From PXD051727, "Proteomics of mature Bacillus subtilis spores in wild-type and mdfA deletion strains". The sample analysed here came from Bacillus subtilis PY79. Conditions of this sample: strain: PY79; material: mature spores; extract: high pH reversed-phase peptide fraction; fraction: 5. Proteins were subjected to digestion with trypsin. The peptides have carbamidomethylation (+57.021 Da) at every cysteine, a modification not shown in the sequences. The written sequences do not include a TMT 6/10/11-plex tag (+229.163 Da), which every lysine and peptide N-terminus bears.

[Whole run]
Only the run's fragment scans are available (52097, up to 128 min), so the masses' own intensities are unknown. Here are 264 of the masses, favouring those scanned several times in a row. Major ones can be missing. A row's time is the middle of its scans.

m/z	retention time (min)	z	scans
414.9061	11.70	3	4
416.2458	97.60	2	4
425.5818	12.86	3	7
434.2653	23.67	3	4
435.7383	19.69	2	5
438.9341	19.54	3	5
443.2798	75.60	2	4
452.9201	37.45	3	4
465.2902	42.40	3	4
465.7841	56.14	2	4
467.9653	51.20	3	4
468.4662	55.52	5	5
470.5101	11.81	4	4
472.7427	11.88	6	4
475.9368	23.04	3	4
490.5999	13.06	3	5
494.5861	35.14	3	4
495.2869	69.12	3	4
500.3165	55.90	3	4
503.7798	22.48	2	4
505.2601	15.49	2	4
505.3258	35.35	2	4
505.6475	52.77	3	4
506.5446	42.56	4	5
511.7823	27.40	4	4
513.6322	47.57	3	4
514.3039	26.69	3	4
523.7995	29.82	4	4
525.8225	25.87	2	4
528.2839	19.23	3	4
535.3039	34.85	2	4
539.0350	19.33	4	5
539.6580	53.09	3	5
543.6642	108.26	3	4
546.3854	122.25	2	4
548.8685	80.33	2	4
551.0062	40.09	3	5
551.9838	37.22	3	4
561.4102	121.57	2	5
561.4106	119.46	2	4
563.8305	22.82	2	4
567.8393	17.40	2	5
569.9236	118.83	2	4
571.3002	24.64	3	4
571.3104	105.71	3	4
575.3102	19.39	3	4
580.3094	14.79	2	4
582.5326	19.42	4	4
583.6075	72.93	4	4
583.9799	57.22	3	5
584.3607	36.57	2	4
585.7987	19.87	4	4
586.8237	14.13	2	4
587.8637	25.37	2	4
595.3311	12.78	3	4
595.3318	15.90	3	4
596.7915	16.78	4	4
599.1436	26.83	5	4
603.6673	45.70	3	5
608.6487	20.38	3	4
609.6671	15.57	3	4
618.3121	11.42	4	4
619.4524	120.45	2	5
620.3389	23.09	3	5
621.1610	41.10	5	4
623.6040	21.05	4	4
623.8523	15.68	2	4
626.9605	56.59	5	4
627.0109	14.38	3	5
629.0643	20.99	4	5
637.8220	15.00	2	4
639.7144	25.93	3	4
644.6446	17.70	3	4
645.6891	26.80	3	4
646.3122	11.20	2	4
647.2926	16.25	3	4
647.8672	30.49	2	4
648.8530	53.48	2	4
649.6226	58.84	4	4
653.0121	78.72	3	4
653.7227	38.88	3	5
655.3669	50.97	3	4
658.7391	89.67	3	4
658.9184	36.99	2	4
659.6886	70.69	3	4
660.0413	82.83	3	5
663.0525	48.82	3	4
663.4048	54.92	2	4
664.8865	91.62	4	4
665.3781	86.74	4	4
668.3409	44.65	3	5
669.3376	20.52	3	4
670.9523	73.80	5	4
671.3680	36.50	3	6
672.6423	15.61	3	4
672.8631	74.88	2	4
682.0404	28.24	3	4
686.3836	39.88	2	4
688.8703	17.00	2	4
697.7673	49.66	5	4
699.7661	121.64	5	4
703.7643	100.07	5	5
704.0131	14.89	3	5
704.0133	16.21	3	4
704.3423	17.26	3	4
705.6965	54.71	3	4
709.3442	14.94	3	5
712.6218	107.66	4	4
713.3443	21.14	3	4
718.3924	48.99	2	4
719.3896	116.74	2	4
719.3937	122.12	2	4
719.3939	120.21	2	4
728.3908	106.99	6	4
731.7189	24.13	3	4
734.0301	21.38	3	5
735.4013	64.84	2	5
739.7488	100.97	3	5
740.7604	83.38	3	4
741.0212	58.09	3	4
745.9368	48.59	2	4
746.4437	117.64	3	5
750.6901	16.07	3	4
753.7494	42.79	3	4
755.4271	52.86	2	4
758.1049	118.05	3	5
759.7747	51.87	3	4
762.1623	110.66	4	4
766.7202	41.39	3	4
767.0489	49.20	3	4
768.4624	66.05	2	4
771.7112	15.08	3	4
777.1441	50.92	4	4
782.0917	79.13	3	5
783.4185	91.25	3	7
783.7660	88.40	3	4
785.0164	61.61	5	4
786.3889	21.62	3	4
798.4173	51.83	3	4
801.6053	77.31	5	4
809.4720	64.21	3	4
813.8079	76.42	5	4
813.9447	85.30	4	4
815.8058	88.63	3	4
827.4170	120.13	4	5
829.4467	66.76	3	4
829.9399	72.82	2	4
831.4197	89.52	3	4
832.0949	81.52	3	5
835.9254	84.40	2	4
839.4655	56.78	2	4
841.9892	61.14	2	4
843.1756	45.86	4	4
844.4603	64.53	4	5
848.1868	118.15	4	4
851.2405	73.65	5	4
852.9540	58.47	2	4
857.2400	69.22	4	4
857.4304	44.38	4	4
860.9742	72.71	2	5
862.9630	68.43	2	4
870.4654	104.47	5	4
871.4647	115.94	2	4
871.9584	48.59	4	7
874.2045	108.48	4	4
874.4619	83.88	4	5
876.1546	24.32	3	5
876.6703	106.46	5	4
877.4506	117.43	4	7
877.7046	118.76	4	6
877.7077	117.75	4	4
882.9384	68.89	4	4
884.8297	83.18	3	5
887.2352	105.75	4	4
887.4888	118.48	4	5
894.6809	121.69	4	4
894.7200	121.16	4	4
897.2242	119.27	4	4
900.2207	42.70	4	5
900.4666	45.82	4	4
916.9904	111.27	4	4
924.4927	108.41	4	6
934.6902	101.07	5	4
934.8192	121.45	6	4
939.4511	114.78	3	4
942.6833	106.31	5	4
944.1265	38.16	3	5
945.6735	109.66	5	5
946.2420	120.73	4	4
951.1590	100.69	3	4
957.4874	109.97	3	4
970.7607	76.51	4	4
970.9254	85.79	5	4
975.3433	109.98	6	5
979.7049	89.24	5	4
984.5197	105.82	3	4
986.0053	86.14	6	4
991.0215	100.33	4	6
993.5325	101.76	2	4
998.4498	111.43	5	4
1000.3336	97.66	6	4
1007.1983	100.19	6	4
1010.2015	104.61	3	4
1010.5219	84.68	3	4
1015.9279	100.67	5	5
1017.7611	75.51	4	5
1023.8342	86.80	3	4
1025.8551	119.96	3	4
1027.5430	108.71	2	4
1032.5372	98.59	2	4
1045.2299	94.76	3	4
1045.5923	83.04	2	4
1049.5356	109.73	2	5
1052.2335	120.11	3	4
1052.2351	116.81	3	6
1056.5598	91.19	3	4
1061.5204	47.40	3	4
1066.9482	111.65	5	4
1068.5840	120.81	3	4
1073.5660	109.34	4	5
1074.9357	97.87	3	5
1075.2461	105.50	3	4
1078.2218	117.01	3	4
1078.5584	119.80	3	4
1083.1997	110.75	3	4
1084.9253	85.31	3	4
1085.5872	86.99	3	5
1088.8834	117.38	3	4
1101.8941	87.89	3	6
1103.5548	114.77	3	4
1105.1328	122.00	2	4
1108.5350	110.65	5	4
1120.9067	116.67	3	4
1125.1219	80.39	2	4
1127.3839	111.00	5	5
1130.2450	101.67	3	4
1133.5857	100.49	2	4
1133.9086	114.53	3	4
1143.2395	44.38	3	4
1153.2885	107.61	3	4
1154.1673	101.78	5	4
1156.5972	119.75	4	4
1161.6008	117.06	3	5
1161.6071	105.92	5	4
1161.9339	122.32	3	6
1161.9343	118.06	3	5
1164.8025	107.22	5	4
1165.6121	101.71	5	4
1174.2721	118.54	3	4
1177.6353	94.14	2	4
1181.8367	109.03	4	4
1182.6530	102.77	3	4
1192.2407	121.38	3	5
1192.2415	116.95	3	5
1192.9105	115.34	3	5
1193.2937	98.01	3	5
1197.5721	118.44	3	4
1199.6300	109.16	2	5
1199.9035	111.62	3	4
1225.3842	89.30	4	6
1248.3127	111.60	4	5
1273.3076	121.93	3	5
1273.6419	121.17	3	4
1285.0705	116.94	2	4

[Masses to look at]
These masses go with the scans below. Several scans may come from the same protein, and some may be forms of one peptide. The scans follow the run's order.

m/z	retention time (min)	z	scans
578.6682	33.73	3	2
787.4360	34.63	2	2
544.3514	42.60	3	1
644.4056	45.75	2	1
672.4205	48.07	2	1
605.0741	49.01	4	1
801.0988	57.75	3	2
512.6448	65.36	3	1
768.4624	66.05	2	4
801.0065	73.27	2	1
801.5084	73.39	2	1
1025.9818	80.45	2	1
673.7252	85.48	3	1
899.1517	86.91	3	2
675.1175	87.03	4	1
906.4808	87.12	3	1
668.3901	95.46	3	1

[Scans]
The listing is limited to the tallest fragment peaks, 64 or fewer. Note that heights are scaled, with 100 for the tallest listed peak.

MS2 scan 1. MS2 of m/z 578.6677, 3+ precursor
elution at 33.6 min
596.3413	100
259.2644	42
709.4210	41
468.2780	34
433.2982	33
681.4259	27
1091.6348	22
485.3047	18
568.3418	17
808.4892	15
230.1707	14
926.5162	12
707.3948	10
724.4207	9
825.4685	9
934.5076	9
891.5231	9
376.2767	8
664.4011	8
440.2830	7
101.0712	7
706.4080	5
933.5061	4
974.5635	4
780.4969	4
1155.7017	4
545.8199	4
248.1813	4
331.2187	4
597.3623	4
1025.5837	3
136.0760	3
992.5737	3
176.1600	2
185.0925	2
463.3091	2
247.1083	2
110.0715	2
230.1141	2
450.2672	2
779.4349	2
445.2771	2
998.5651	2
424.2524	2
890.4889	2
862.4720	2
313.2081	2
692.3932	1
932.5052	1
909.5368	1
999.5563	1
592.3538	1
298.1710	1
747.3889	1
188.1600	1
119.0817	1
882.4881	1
Candidate peptides: {"THQIVTTQYGK": "99%"}
Protein: Para-nitrobenzyl esterase (pnbA, P37967)
Explained peaks: imm Q = 101.0712 | imm H = 110.0715 | imm Y = 136.0760 | int(TQ) = 230.1141 | whole tag = 230.1707 | b1 = 331.2187 | y1 = 376.2767 | y2 = 433.2982 | a2 = 440.2830 | b2-18 = 450.2672 | b2 = 468.2780 | a3 = 568.3418 | b3 = 596.3413 | a4 = 681.4259 | b4-17 = 692.3932 | y4-18 = 706.4080 | y4-17 = 707.3948 | b4 = 709.4210 | y4 = 724.4207 | a5 = 780.4969 | b5 = 808.4892 | y5 = 825.4685 | b6-18 = 891.5231 | b6 = 909.5368 | y6 = 926.5162 | b7-18 = 992.5737 | y7 = 1025.5837

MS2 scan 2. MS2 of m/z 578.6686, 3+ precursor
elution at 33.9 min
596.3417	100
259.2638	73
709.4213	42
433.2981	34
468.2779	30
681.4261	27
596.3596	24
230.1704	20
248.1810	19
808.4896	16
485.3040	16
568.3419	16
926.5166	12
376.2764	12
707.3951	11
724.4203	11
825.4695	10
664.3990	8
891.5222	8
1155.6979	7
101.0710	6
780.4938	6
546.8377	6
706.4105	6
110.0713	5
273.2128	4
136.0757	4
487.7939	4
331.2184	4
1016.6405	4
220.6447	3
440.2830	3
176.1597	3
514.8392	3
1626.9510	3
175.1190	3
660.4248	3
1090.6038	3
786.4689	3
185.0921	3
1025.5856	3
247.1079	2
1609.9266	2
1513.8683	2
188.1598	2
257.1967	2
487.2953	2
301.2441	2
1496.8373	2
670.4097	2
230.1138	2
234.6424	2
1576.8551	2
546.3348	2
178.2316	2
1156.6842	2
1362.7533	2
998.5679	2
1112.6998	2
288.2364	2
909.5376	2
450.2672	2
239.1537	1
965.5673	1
Same precursor as scan 1 and at about the same time. The peaks in common include that scan's b5, b6, y1, y2, y4, y5, y6 and y7.
Candidate peptides: {"THQIVTTQYGK": "99%"}
Protein: Para-nitrobenzyl esterase (pnbA, P37967)
Explained peaks: imm Q = 101.0710 | imm H = 110.0713 | imm Y = 136.0757 | int(TQ) = 230.1138 | whole tag = 230.1704 | b2(2+) = 234.6424 | b1 = 331.2184 | y1 = 376.2764 | y2 = 433.2981 | a2 = 440.2830 | b2-18 = 450.2672 | b2 = 468.2779 | a3 = 568.3419 | b3 = 596.3417 | y3 = 596.3596 | a4 = 681.4261 | y4-18 = 706.4105 | y4-17 = 707.3951 | b4 = 709.4213 | y4 = 724.4203 | a5 = 780.4938 | b5 = 808.4896 | y5 = 825.4695 | b6-18 = 891.5222 | b6 = 909.5376 | y6 = 926.5166 | y7 = 1025.5856

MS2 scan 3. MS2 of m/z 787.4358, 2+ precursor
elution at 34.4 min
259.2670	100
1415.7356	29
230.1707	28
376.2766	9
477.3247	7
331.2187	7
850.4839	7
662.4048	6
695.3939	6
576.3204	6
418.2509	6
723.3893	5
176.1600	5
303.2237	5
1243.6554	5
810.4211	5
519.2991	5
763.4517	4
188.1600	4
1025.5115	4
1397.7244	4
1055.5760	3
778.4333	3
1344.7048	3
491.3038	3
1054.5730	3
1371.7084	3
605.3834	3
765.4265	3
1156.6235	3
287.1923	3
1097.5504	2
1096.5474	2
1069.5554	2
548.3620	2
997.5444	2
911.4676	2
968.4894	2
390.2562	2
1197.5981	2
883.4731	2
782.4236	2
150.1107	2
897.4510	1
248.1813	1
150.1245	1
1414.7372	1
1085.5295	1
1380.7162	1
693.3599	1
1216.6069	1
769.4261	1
Candidate peptides: {"TSTGFSTGGATK at M+1": "99%"}
Protein: Deoxyribose-phosphate aldolase (deoC, P39121)
Explained peaks: whole tag = 230.1707 | a1 = 303.2237 | b1 = 331.2187 | y1 = 376.2766 | a2 = 390.2562 | b2 = 418.2509 | y2 = 477.3247 | a3 = 491.3038 | b3 = 519.2991 | y3 = 548.3620 | b4 = 576.3204 | y4 = 605.3834 | y5 = 662.4048 | a5 = 695.3939 | b5 = 723.3893 | y6 = 763.4517 | a6 = 782.4236 | b6 = 810.4211 | y7 = 850.4839 | a7 = 883.4731 | b7 = 911.4676 | b8 = 968.4894 | y8 = 997.5444 | b9 = 1025.5115 | y9 = 1054.5730 | y9 iso1 = 1055.5760 | b10 = 1096.5474 | b10 iso1 = 1097.5504 | b11 = 1197.5981

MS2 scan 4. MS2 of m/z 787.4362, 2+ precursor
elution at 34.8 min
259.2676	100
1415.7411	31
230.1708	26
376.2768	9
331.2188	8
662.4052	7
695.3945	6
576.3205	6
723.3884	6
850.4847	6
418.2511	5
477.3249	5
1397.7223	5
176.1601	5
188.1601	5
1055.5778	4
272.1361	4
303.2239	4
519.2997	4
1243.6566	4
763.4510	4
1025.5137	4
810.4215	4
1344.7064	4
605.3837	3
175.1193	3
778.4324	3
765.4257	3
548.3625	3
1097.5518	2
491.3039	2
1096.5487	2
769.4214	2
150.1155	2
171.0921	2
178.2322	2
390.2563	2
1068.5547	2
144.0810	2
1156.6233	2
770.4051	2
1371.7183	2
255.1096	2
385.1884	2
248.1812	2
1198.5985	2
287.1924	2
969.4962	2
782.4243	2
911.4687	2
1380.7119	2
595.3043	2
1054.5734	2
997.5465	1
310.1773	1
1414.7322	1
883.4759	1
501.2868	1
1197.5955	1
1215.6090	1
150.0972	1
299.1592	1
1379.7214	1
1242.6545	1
Candidate peptides: {"TSTGFSTGGATK at M+1": "99%"}
Protein: Deoxyribose-phosphate aldolase (deoC, P39121)
Explained peaks: whole tag = 230.1708 | a1 = 303.2239 | b1 = 331.2188 | y1 = 376.2768 | a2 = 390.2563 | b2 = 418.2511 | y2 = 477.3249 | a3 = 491.3039 | b3-18 = 501.2868 | b3 = 519.2997 | y3 = 548.3625 | b4 = 576.3205 | y4 = 605.3837 | y5 = 662.4052 | a5 = 695.3945 | b5 = 723.3884 | y6 = 763.4510 | a6 = 782.4243 | b6 = 810.4215 | y7 = 850.4847 | a7 = 883.4759 | b7 = 911.4687 | y8 = 997.5465 | b9 = 1025.5137 | y9 = 1054.5734 | y9 iso1 = 1055.5778 | a10 = 1068.5547 | b10 = 1096.5487 | b10 iso1 = 1097.5518 | b11 = 1197.5955 | b11 iso1 = 1198.5985 | y11 = 1242.6545 | y11 iso1 = 1243.6566

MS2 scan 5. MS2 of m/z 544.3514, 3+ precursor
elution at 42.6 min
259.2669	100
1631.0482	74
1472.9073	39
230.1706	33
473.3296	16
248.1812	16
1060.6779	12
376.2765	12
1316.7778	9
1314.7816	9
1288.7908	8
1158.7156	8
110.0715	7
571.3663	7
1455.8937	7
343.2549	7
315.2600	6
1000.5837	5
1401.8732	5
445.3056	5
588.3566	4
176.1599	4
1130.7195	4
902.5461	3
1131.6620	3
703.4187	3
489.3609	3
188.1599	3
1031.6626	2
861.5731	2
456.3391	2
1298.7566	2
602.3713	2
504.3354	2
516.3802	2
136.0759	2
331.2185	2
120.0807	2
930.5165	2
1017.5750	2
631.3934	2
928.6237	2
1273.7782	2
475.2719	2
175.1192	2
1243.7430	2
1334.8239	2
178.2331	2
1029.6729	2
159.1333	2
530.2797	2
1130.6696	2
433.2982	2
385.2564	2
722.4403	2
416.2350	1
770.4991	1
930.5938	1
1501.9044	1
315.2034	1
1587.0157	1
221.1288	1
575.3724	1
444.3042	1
Candidate peptides: {"IIN(deam)KTEPK": "99%"}
Protein: Glycerol-3-phosphate acyltransferase (plsY, Q45064)
Explained peaks: whole tag = 230.1706 | a1 = 315.2600 | b1 = 343.2549 | y1 = 376.2765 | b2 = 456.3391 | y2 = 473.3296 | b3 = 571.3663 | y6(2+) = 588.3566 | y3 = 602.3713 | y4 = 703.4187 | b4 = 928.6237 | b5 = 1029.6729 | y5 = 1060.6779 | a6 = 1130.7195 | b6 = 1158.7156 | y7 = 1288.7908 | p = 1631.0482

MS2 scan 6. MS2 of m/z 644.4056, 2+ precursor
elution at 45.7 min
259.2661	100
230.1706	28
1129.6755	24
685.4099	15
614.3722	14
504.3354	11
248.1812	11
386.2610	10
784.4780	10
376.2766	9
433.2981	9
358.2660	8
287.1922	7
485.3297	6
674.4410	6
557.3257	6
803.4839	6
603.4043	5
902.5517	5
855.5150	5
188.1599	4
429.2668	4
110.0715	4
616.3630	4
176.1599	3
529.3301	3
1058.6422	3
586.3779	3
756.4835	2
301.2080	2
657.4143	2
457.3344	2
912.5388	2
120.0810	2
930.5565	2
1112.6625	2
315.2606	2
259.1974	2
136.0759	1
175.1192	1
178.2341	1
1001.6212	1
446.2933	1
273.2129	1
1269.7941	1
Candidate peptides: {"GVVEAVAGK": "99%"}
Protein: Deoxyribose-phosphate aldolase (deoC, P39121)
Explained peaks: whole tag = 230.1706 | a1 = 259.1974 | b1 = 287.1922 | a2 = 358.2660 | y1 = 376.2766 | b2 = 386.2610 | y2 = 433.2981 | a3 = 457.3344 | b3 = 485.3297 | y3 = 504.3354 | y4-17 = 586.3779 | y4 = 603.4043 | b4 = 614.3722 | y5-17 = 657.4143 | y5 = 674.4410 | b5 = 685.4099 | a6 = 756.4835 | b6 = 784.4780 | y6 = 803.4839 | b7 = 855.5150 | y7 = 902.5517 | b8 = 912.5388 | y8 = 1001.6212

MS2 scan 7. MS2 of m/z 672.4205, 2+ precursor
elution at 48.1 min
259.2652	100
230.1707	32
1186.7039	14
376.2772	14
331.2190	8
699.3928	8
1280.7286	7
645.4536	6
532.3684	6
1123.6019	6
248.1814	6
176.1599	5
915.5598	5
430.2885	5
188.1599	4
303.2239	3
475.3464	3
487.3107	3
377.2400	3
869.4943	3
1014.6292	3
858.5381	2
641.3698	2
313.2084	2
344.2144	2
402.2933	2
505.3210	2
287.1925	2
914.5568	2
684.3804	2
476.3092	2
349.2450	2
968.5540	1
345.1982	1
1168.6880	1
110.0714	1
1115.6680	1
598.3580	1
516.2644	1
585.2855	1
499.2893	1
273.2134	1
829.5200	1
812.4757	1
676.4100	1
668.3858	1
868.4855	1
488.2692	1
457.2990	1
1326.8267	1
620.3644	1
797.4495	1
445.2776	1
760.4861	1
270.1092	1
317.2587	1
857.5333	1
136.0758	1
Candidate peptides: {"TVGPDIGVK": "99%"}
Protein: Deoxyribose-phosphate aldolase (deoC, P39121)
Explained peaks: whole tag = 230.1707 | int(GPD) = 270.1092 | a1 = 303.2239 | b1 = 331.2190 | y1 = 376.2772 | a2 = 402.2933 | b2 = 430.2885 | y2 = 475.3464 | b3 = 487.3107 | y3 = 532.3684 | y4 = 645.4536 | b5 = 699.3928 | y5 = 760.4861 | b6 = 812.4757 | y6 = 857.5333 | b7 = 869.4943 | y7 = 914.5568

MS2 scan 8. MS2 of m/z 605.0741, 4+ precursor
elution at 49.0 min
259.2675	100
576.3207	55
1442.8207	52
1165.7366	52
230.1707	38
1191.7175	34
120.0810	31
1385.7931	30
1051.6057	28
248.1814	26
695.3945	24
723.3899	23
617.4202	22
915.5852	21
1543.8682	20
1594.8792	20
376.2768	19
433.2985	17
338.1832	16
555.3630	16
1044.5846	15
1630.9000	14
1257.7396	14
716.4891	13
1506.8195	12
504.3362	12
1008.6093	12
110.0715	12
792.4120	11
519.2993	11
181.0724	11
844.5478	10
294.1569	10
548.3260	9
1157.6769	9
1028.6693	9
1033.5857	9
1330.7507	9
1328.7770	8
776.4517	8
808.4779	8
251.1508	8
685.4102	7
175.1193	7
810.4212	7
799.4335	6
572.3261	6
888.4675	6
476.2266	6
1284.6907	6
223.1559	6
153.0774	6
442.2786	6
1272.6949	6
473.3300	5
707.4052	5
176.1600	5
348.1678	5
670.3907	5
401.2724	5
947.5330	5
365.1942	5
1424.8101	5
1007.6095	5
Candidate peptides: {"TSTGFSTGGATKEDIALM(ox)R": "90%"}
Protein: Deoxyribose-phosphate aldolase (deoC, P39121)
Explained peaks: imm F = 120.0810 | y1 = 175.1193 | whole tag = 230.1707 | y4-64 = 442.2786 | b3 = 519.2993 | a4 = 548.3260 | y5-64 = 555.3630 | b4 = 576.3207 | y6-64 = 670.3907 | a5 = 695.3945 | b5 = 723.3899 | b6-18 = 792.4120 | y7-64 = 799.4335 | b6 = 810.4212 | y9-64 = 1257.7396 | y10-64 = 1328.7770 | y11-64 = 1385.7931 | y12-64 = 1442.8207 | y12 = 1506.8195 | y13-64 = 1543.8682 | y14-64 = 1630.9000

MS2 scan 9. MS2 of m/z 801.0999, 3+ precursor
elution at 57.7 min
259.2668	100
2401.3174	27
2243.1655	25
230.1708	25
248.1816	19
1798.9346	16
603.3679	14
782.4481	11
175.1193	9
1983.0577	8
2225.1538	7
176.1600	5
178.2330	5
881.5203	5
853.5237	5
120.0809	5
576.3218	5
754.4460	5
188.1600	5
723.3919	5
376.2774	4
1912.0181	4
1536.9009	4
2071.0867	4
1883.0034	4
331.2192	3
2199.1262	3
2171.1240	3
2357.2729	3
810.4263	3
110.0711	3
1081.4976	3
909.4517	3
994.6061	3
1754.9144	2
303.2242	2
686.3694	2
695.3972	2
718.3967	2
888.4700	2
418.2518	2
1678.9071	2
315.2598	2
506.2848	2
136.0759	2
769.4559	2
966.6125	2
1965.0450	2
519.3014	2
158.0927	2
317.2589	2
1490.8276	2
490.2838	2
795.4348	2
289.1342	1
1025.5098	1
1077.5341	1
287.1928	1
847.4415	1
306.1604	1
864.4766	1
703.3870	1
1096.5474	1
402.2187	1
Relative to scan 8, the neutral mass is about 15.99 Da lighter. Shared peaks include scan 8's b3, b4, b5, b6 and y1. Moved by the same mass: that scan's y12 to 1490.8276.
Candidate peptides: {"TSTGFSTGGATKEDIALMR": "99%"}
Protein: Deoxyribose-phosphate aldolase (deoC, P39121)
Explained peaks: imm F = 120.0809 | y1-17 = 158.0927 | y1 = 175.1193 | whole tag = 230.1708 | y2-17 = 289.1342 | a1 = 303.2242 | y2 = 306.1604 | b1 = 331.2192 | y3-17 = 402.2187 | b2 = 418.2518 | y4 = 490.2838 | b3 = 519.3014 | b4 = 576.3218 | y5 = 603.3679 | a5 = 695.3972 | int(TKED) = 703.3870 | y6 = 718.3967 | b5 = 723.3919 | p-17(3+) = 795.4348 | b6 = 810.4263 | y7 = 847.4415 | b9 = 1025.5098 | b10 = 1096.5474 | y12 = 1490.8276 | y14 = 1678.9071 | b14 = 1798.9346 | y16 = 1883.0034 | b15 = 1912.0181 | b16-18 = 1965.0450 | b16 = 1983.0577 | y18 = 2071.0867

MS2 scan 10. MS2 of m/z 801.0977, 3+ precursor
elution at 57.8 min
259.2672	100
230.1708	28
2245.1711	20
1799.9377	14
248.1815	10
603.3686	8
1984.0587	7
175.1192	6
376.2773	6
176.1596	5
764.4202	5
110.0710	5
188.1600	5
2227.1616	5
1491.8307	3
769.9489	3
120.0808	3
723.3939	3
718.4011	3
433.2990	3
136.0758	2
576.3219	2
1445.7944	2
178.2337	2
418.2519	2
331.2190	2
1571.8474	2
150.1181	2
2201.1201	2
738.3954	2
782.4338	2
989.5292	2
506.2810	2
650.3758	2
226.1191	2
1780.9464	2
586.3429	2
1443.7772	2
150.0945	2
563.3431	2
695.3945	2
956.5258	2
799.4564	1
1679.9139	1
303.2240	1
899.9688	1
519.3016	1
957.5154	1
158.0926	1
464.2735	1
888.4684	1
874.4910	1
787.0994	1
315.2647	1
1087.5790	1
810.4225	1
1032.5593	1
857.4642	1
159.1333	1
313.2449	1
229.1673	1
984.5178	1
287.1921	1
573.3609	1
Same precursor as scan 9 and at about the same time. The peaks in common include that scan's b2, b3, b4, b5, b6, y1, y5 and y6.
Candidate peptides: {"TSTGFSTGGATKEDIALMR": "99%"}
Protein: Deoxyribose-phosphate aldolase (deoC, P39121)
Explained peaks: imm F = 120.0808 | y1-17 = 158.0926 | y1 = 175.1192 | whole tag = 230.1708 | a1 = 303.2240 | b1 = 331.2190 | b2 = 418.2519 | b3 = 519.3016 | b4 = 576.3219 | y5-17 = 586.3429 | y5 = 603.3686 | a5 = 695.3945 | y6 = 718.4011 | b5 = 723.3939 | a6 = 782.4338 | b6 = 810.4225 | b14(2+) = 899.9688 | b15(2+) = 956.5258 | b14-18 = 1780.9464 | y17 = 1984.0587 | b18 = 2227.1616

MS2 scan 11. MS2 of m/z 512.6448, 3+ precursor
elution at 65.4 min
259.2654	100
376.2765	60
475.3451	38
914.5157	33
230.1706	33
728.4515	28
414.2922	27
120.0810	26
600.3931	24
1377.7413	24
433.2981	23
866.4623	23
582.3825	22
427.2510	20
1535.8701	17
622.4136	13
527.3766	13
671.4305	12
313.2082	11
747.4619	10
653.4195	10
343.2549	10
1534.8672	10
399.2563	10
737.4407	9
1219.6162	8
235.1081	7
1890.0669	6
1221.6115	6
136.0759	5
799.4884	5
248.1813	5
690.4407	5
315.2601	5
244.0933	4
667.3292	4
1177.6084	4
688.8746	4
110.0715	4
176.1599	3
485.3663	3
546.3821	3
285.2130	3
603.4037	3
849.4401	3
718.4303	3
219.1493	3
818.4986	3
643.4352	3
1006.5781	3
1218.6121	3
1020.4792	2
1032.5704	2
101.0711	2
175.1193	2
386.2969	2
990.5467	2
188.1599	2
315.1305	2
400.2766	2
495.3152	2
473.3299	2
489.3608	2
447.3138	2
Candidate peptides: {"LAVSAGADFVK": "99%"}
Protein: Deoxyribose-phosphate aldolase (deoC, P39121)
Explained peaks: imm F = 120.0810 | whole tag = 230.1706 | int(GAD) = 244.0933 | int(AGAD) = 315.1305 | a1 = 315.2601 | b1 = 343.2549 | y1 = 376.2765 | a2 = 386.2969 | b2 = 414.2922 | y2 = 475.3451 | a3 = 485.3663 | b4-18 = 582.3825 | b4 = 600.3931 | y3 = 622.4136 | a5 = 643.4352 | b5-18 = 653.4195 | b5 = 671.4305 | b6 = 728.4515 | y4 = 737.4407 | b7 = 799.4884 | b8 = 914.5157

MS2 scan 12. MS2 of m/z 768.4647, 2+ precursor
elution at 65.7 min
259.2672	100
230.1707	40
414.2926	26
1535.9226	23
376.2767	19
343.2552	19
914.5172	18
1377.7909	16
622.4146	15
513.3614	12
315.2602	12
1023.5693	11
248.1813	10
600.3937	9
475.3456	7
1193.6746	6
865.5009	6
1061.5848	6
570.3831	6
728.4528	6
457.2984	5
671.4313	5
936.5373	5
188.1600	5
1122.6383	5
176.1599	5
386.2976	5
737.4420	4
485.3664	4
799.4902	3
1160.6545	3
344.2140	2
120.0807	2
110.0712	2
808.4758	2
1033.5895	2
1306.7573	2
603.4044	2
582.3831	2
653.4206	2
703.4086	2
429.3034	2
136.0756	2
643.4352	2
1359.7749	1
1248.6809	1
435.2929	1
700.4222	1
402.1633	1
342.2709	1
Same neutral mass as scan 11, in a different charge state and at about the same time. Recurring here: scan 11's b5, b6, b7, b8, y1, y2, y3 and y4.
Candidate peptides: {"LAVSAGADFVK": "99%"}
Protein: Deoxyribose-phosphate aldolase (deoC, P39121)
Explained peaks: imm F = 120.0807 | whole tag = 230.1707 | a1 = 315.2602 | b1 = 343.2552 | y1 = 376.2767 | a2 = 386.2976 | b2 = 414.2926 | y2 = 475.3456 | a3 = 485.3664 | b3 = 513.3614 | b4-18 = 582.3831 | b4 = 600.3937 | y3 = 622.4146 | a5 = 643.4352 | b5-18 = 653.4206 | b5 = 671.4313 | b6 = 728.4528 | y4 = 737.4420 | b7 = 799.4902 | y5 = 808.4758 | y6 = 865.5009 | b8 = 914.5172 | y7 = 936.5373 | y8 = 1023.5693 | a9 = 1033.5895 | b9 = 1061.5848 | y9 = 1122.6383 | b10 = 1160.6545 | y10 = 1193.6746 | p = 1535.9226

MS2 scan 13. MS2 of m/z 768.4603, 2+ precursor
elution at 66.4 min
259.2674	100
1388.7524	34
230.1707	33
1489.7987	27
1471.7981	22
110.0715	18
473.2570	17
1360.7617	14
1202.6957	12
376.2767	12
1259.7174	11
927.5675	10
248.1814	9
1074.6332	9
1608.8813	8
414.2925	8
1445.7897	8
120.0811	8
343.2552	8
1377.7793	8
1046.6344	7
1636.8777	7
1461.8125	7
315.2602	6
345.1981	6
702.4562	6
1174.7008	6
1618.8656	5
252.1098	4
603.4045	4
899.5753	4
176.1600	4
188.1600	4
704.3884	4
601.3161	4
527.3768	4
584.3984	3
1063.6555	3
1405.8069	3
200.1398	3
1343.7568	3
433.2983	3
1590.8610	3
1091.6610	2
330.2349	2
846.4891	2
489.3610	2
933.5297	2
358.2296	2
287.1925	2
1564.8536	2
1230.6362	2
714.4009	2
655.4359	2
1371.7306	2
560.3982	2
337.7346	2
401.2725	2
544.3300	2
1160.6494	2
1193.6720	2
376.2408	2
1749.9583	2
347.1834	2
Candidate peptides: {"GADQIFNALK at M+1": "85%"}
Protein: ATP-dependent zinc metalloprotease FtsH (ftsH, P37476)
Explained peaks: imm F = 120.0811 | whole tag = 230.1707 | b1 = 287.1925 | a2 = 330.2349 | b2 = 358.2296 | y1 = 376.2767 | b3 = 473.2570 | y2 = 489.3610 | y3 = 560.3982 | b4 = 601.3161 | b5 = 714.4009 | y8-17 = 1160.6494

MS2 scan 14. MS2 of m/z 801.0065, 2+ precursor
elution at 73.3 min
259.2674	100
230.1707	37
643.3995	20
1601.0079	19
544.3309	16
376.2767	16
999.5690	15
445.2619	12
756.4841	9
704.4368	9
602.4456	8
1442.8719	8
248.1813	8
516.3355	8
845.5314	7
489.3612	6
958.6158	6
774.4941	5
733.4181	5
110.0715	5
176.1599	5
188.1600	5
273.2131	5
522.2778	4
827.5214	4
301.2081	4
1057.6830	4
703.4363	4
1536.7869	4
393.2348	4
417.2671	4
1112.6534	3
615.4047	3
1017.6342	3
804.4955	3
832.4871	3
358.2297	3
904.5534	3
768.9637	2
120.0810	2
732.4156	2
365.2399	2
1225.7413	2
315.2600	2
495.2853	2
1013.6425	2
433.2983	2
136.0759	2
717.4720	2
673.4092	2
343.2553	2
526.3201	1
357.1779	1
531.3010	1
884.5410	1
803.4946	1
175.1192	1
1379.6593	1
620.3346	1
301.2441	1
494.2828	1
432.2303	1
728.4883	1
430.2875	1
Candidate peptides: {"AGSVVIAGDILK": "99%"}
Protein: Glycerol-3-phosphate acyltransferase (plsY, Q45064)
Explained peaks: whole tag = 230.1707 | a1 = 273.2131 | b1 = 301.2081 | int(IAGD) = 357.1779 | b2 = 358.2297 | y1 = 376.2767 | a3 = 417.2671 | b3 = 445.2619 | y2 = 489.3612 | a4 = 516.3355 | b4-18 = 526.3201 | b4 = 544.3309 | y3 = 602.4456 | a5 = 615.4047 | b5 = 643.3995 | y4 = 717.4720 | a6 = 728.4883 | b6 = 756.4841 | y5 = 774.4941 | b7 = 827.5214 | y6 = 845.5314 | b8 = 884.5410 | y7 = 958.6158 | b9 = 999.5690 | y8 = 1057.6830 | b10 = 1112.6534 | b11 = 1225.7413 | p = 1601.0079

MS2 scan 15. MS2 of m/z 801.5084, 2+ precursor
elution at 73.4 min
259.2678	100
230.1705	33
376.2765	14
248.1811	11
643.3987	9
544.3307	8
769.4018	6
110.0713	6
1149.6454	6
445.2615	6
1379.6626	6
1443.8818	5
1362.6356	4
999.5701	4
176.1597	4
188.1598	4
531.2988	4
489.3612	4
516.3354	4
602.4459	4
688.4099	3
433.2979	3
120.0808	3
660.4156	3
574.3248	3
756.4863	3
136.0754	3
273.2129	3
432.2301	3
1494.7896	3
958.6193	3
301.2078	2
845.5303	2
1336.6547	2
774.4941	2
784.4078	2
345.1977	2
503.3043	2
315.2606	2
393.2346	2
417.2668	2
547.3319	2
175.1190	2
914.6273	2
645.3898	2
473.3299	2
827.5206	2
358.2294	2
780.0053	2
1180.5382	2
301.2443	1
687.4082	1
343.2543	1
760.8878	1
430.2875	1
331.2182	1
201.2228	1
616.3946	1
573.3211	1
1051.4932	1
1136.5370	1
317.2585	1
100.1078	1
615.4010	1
Candidate peptides: {"AGSVVIAGDILK at M+1": "99%"}
Protein: Glycerol-3-phosphate acyltransferase (plsY, Q45064)
Explained peaks: whole tag = 230.1705 | a1 = 273.2129 | b1 = 301.2078 | b2 = 358.2294 | y1 = 376.2765 | a3 = 417.2668 | b3 = 445.2615 | y2 = 489.3612 | a4 = 516.3354 | b4 = 544.3307 | y3 = 602.4459 | a5 = 615.4010 | b5 = 643.3987 | b6 = 756.4863 | y5 = 774.4941 | b7 = 827.5206 | y6 = 845.5303 | y7 = 958.6193 | b9 = 999.5701

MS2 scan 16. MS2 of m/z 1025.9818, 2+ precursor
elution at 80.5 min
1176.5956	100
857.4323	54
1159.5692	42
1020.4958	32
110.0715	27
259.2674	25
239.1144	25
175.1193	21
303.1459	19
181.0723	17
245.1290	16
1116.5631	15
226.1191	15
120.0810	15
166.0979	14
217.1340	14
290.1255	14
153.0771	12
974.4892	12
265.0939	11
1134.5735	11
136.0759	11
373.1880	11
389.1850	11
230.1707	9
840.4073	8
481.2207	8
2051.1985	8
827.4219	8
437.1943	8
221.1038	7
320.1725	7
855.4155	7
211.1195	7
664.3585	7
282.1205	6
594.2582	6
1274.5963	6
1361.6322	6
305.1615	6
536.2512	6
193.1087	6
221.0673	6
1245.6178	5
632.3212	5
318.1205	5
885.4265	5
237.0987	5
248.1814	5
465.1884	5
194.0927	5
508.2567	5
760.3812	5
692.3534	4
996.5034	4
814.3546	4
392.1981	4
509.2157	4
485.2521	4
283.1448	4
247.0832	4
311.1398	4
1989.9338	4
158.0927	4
Candidate peptides: unknown

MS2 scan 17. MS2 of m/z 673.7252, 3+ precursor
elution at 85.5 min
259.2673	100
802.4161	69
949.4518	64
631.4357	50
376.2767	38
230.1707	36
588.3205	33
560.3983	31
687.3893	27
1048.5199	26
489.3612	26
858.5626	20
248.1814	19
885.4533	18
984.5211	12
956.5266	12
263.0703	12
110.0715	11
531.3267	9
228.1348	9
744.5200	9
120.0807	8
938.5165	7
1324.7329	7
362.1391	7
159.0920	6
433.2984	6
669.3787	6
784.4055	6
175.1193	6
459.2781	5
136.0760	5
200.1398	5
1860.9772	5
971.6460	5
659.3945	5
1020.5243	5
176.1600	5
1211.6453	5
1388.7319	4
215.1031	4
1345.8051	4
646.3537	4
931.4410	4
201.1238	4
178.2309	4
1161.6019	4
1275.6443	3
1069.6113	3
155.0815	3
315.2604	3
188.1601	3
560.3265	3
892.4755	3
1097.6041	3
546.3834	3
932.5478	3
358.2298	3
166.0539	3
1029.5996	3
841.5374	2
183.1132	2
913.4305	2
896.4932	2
Candidate peptides: {"GATEVDM(ox)VINIAALK": "99%"}
Protein: Deoxyribose-phosphate aldolase (deoC, P39121)
Explained peaks: int(IN-28) = 200.1398 | int(VD) = 215.1031 | int(IN) = 228.1348 | whole tag = 230.1707 | int(DM(ox)) = 263.0703 | b2 = 358.2298 | int(VDM(ox)) = 362.1391 | y1 = 376.2767 | b3 = 459.2781 | y2 = 489.3612 | a4 = 560.3265 | y3 = 560.3983 | b4 = 588.3205 | y4 = 631.4357 | a5 = 659.3945 | b5-18 = 669.3787 | b5 = 687.3893 | y5 = 744.5200 | b6-18 = 784.4055 | b6 = 802.4161 | y6-17 = 841.5374 | y6 = 858.5626 | b7-64 = 885.4533 | b7-18 = 931.4410 | b7 = 949.4518 | y7 = 971.6460 | b8-64 = 984.5211 | a8 = 1020.5243 | b8 = 1048.5199 | b9-64 = 1097.6041 | b9 = 1161.6019 | b10-64 = 1211.6453 | b10 = 1275.6443 | b11-64 = 1324.7329 | b11 = 1388.7319

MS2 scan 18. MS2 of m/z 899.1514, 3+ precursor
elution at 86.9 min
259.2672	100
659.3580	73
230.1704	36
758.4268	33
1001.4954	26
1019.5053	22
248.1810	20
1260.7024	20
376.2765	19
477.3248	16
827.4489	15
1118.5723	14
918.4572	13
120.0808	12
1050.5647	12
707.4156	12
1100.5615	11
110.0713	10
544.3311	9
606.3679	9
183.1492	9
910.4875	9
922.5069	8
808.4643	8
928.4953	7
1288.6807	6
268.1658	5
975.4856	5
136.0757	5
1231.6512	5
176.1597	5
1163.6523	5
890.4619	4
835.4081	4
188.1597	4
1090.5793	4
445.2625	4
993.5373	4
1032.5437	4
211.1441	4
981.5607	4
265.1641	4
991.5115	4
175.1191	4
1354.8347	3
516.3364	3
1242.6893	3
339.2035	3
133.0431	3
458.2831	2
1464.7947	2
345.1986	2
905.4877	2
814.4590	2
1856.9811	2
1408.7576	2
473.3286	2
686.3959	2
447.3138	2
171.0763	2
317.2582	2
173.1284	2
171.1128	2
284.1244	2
Candidate peptides: {"GTGVDVCTVIGFPLGANTTETK": "99%"}
Protein: Deoxyribose-phosphate aldolase (deoC, P39121)
Explained peaks: imm F = 120.0808 | imm C(cam) = 133.0431 | int(IG) = 171.1128 | int(PL-28) = 183.1492 | int(PL) = 211.1441 | whole tag = 230.1704 | int(PLG) = 268.1658 | int(PLGA) = 339.2035 | y1 = 376.2765 | b3 = 445.2625 | y2 = 477.3248 | a4 = 516.3364 | b4 = 544.3311 | y3 = 606.3679 | b5 = 659.3580 | y4 = 707.4156 | b6 = 758.4268 | y5 = 808.4643 | a7 = 890.4619 | y6-17 = 905.4877 | b7 = 918.4572 | y6 = 922.5069 | a8 = 991.5115 | y7 = 993.5373 | b8-18 = 1001.4954 | b8 = 1019.5053 | y8 = 1050.5647 | a9 = 1090.5793 | b9-18 = 1100.5615 | b9 = 1118.5723 | y9 = 1163.6523 | b10 = 1231.6512 | y10-18 = 1242.6893 | y10 = 1260.7024 | b11 = 1288.6807 | y12 = 1464.7947

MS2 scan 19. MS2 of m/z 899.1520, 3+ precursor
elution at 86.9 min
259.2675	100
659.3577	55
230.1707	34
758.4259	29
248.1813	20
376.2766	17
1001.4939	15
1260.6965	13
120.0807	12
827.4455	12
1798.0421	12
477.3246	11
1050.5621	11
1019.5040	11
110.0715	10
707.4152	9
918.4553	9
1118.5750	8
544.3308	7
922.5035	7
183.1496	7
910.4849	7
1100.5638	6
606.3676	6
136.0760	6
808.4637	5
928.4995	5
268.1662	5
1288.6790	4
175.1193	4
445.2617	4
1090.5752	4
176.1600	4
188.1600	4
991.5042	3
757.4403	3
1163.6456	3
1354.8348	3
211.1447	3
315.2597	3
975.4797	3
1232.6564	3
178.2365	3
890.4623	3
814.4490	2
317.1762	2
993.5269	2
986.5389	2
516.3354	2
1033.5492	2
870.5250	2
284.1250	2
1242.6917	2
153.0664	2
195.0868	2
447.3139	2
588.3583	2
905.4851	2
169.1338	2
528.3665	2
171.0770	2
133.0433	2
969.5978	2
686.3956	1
Same precursor as scan 18 and at about the same time. Shared peaks include that scan's y2, y3, y4, y5, y6, y8, y9 and y10.
Candidate peptides: {"GTGVDVCTVIGFPLGANTTETK": "99%"}
Protein: Deoxyribose-phosphate aldolase (deoC, P39121)
Explained peaks: imm F = 120.0807 | imm C(cam) = 133.0433 | int(PL-28) = 183.1496 | int(PL) = 211.1447 | whole tag = 230.1707 | int(PLG) = 268.1662 | y1 = 376.2766 | b3 = 445.2617 | y2 = 477.3246 | a4 = 516.3354 | b4 = 544.3308 | y3-18 = 588.3583 | y3 = 606.3676 | b5 = 659.3577 | y4 = 707.4152 | b6 = 758.4259 | y5 = 808.4637 | a7 = 890.4623 | y6-17 = 905.4851 | b7 = 918.4553 | y6 = 922.5035 | a8 = 991.5042 | b8-18 = 1001.4939 | b8 = 1019.5040 | y8 = 1050.5621 | a9 = 1090.5752 | b9-18 = 1100.5638 | b9 = 1118.5750 | y9 = 1163.6456 | y10-18 = 1242.6917 | y10 = 1260.6965 | b11 = 1288.6790

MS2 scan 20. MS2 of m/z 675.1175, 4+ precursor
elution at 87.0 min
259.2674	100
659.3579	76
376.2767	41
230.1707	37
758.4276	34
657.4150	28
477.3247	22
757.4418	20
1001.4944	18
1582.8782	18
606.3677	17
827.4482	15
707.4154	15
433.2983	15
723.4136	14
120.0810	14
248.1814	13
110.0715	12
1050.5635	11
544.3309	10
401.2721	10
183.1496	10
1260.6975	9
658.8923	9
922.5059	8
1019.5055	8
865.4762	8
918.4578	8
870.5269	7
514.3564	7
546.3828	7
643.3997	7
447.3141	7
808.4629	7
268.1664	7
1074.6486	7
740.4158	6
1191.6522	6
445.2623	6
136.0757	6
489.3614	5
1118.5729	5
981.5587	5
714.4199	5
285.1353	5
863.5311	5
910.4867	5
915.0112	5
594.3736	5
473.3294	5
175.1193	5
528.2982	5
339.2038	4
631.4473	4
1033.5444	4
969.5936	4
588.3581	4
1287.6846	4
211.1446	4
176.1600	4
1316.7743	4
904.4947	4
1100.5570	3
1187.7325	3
Candidate peptides: {"GTGVDVCTVIGFPLGANTTETK at M+2": "99%"}
Protein: Deoxyribose-phosphate aldolase (deoC, P39121)
Explained peaks: imm F = 120.0810 | int(PL-28) = 183.1496 | int(PL) = 211.1446 | whole tag = 230.1707 | int(PLG) = 268.1664 | int(PLGA) = 339.2038 | y1 = 376.2767 | b3 = 445.2623 | y2 = 477.3247 | b4 = 544.3309 | y3-18 = 588.3581 | y3 = 606.3677 | b5 = 659.3579 | y4 = 707.4154 | b6-18 = 740.4158 | b6 = 758.4276 | y5 = 808.4629 | y6-18 = 904.4947 | b7 = 918.4578 | y6 = 922.5059 | b8-18 = 1001.4944 | b8 = 1019.5055 | y8-17 = 1033.5444 | y8 = 1050.5635 | b9-18 = 1100.5570 | b9 = 1118.5729 | y10 = 1260.6975

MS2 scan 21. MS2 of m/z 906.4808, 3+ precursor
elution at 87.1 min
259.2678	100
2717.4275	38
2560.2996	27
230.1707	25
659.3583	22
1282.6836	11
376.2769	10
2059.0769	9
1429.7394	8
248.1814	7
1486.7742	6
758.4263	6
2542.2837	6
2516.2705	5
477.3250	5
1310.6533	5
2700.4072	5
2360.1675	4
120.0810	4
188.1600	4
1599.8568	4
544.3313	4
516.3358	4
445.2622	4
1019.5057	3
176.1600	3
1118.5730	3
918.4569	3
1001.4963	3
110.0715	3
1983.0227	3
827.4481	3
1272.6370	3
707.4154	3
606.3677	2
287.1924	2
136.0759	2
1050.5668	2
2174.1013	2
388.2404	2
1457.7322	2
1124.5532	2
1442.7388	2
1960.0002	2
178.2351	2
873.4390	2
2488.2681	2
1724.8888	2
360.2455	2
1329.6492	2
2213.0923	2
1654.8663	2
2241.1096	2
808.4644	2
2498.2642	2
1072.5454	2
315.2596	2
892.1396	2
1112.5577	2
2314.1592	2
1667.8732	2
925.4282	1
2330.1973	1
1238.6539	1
Candidate peptides: unidentified

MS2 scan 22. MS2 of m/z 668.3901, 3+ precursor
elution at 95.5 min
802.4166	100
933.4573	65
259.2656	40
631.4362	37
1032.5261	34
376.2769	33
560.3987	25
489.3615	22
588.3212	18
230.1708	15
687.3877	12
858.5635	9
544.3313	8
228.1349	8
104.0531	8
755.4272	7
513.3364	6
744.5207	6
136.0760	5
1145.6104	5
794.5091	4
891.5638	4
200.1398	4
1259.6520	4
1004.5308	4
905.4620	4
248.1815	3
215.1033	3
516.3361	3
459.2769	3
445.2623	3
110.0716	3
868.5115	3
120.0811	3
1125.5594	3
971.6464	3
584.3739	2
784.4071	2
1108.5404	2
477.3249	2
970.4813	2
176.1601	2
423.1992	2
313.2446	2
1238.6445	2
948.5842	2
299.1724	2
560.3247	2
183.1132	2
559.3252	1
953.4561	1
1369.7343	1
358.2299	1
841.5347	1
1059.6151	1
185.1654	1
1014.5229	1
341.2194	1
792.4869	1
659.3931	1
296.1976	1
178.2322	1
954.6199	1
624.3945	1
Compared with scan 17, this peptide measures about 16.01 Da lighter. The peaks in common include that scan's b6, y1, y2, y3, y4, y5, y6 and y7. Moved by the same mass: that scan's b7 to 933.4573, b8 to 1032.5261, b9 to 1145.6104, b10 to 1259.6520.
Candidate peptides: {"GATEVDMVINIAALK": "99%"}
Protein: Deoxyribose-phosphate aldolase (deoC, P39121)
Explained peaks: imm M = 104.0531 | int(IN-28) = 200.1398 | int(VD) = 215.1033 | int(IN) = 228.1349 | whole tag = 230.1708 | int(NIA) = 299.1724 | int(INI) = 341.2194 | b2 = 358.2299 | y1 = 376.2769 | b3 = 459.2769 | y2 = 489.3615 | a4 = 560.3247 | y3 = 560.3987 | b4 = 588.3212 | y4 = 631.4362 | a5 = 659.3931 | b5 = 687.3877 | y5 = 744.5207 | b6-18 = 784.4071 | b6 = 802.4166 | y6-17 = 841.5347 | y6 = 858.5635 | a7 = 905.4620 | b7 = 933.4573 | y7-17 = 954.6199 | y7 = 971.6464 | a8 = 1004.5308 | b8-18 = 1014.5229 | b8 = 1032.5261 | b9 = 1145.6104 | b10 = 1259.6520

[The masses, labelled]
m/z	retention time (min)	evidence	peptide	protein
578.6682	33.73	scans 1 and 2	THQIVTTQYGK	pnbA
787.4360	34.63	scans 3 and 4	TSTGFSTGGATK at M+1	deoC
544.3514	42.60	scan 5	IIN(deam)KTEPK	plsY
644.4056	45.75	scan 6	GVVEAVAGK	deoC
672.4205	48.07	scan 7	TVGPDIGVK	deoC
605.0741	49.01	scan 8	TSTGFSTGGATKEDIALM(ox)R	deoC
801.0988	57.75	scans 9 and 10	TSTGFSTGGATKEDIALMR	deoC
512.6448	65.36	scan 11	LAVSAGADFVK	deoC
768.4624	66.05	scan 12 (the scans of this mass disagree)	LAVSAGADFVK	deoC
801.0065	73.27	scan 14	AGSVVIAGDILK	plsY
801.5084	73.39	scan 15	AGSVVIAGDILK at M+1	plsY
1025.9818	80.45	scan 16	no label	-
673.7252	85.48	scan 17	GATEVDM(ox)VINIAALK	deoC
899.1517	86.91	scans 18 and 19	GTGVDVCTVIGFPLGANTTETK	deoC
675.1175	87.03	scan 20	GTGVDVCTVIGFPLGANTTETK at M+2	deoC
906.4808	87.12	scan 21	no label	-
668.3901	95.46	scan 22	GATEVDMVINIAALK	deoC

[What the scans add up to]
- Scans 3, 4, 6, 7, 8, 9, 10, 11, 12, 17, 18, 19, 20 and 22: 7 peptides of Deoxyribose-phosphate aldolase (deoC, P39121). These scans cover residues 52-73, 84-98, 111-119, 142-171 and 173-181 of its 223 residues.
- Scans 5, 14 and 15: 2 peptides of Glycerol-3-phosphate acyltransferase (plsY, Q45064). These scans cover residues 52-63 and 182-189 of its 193 residues.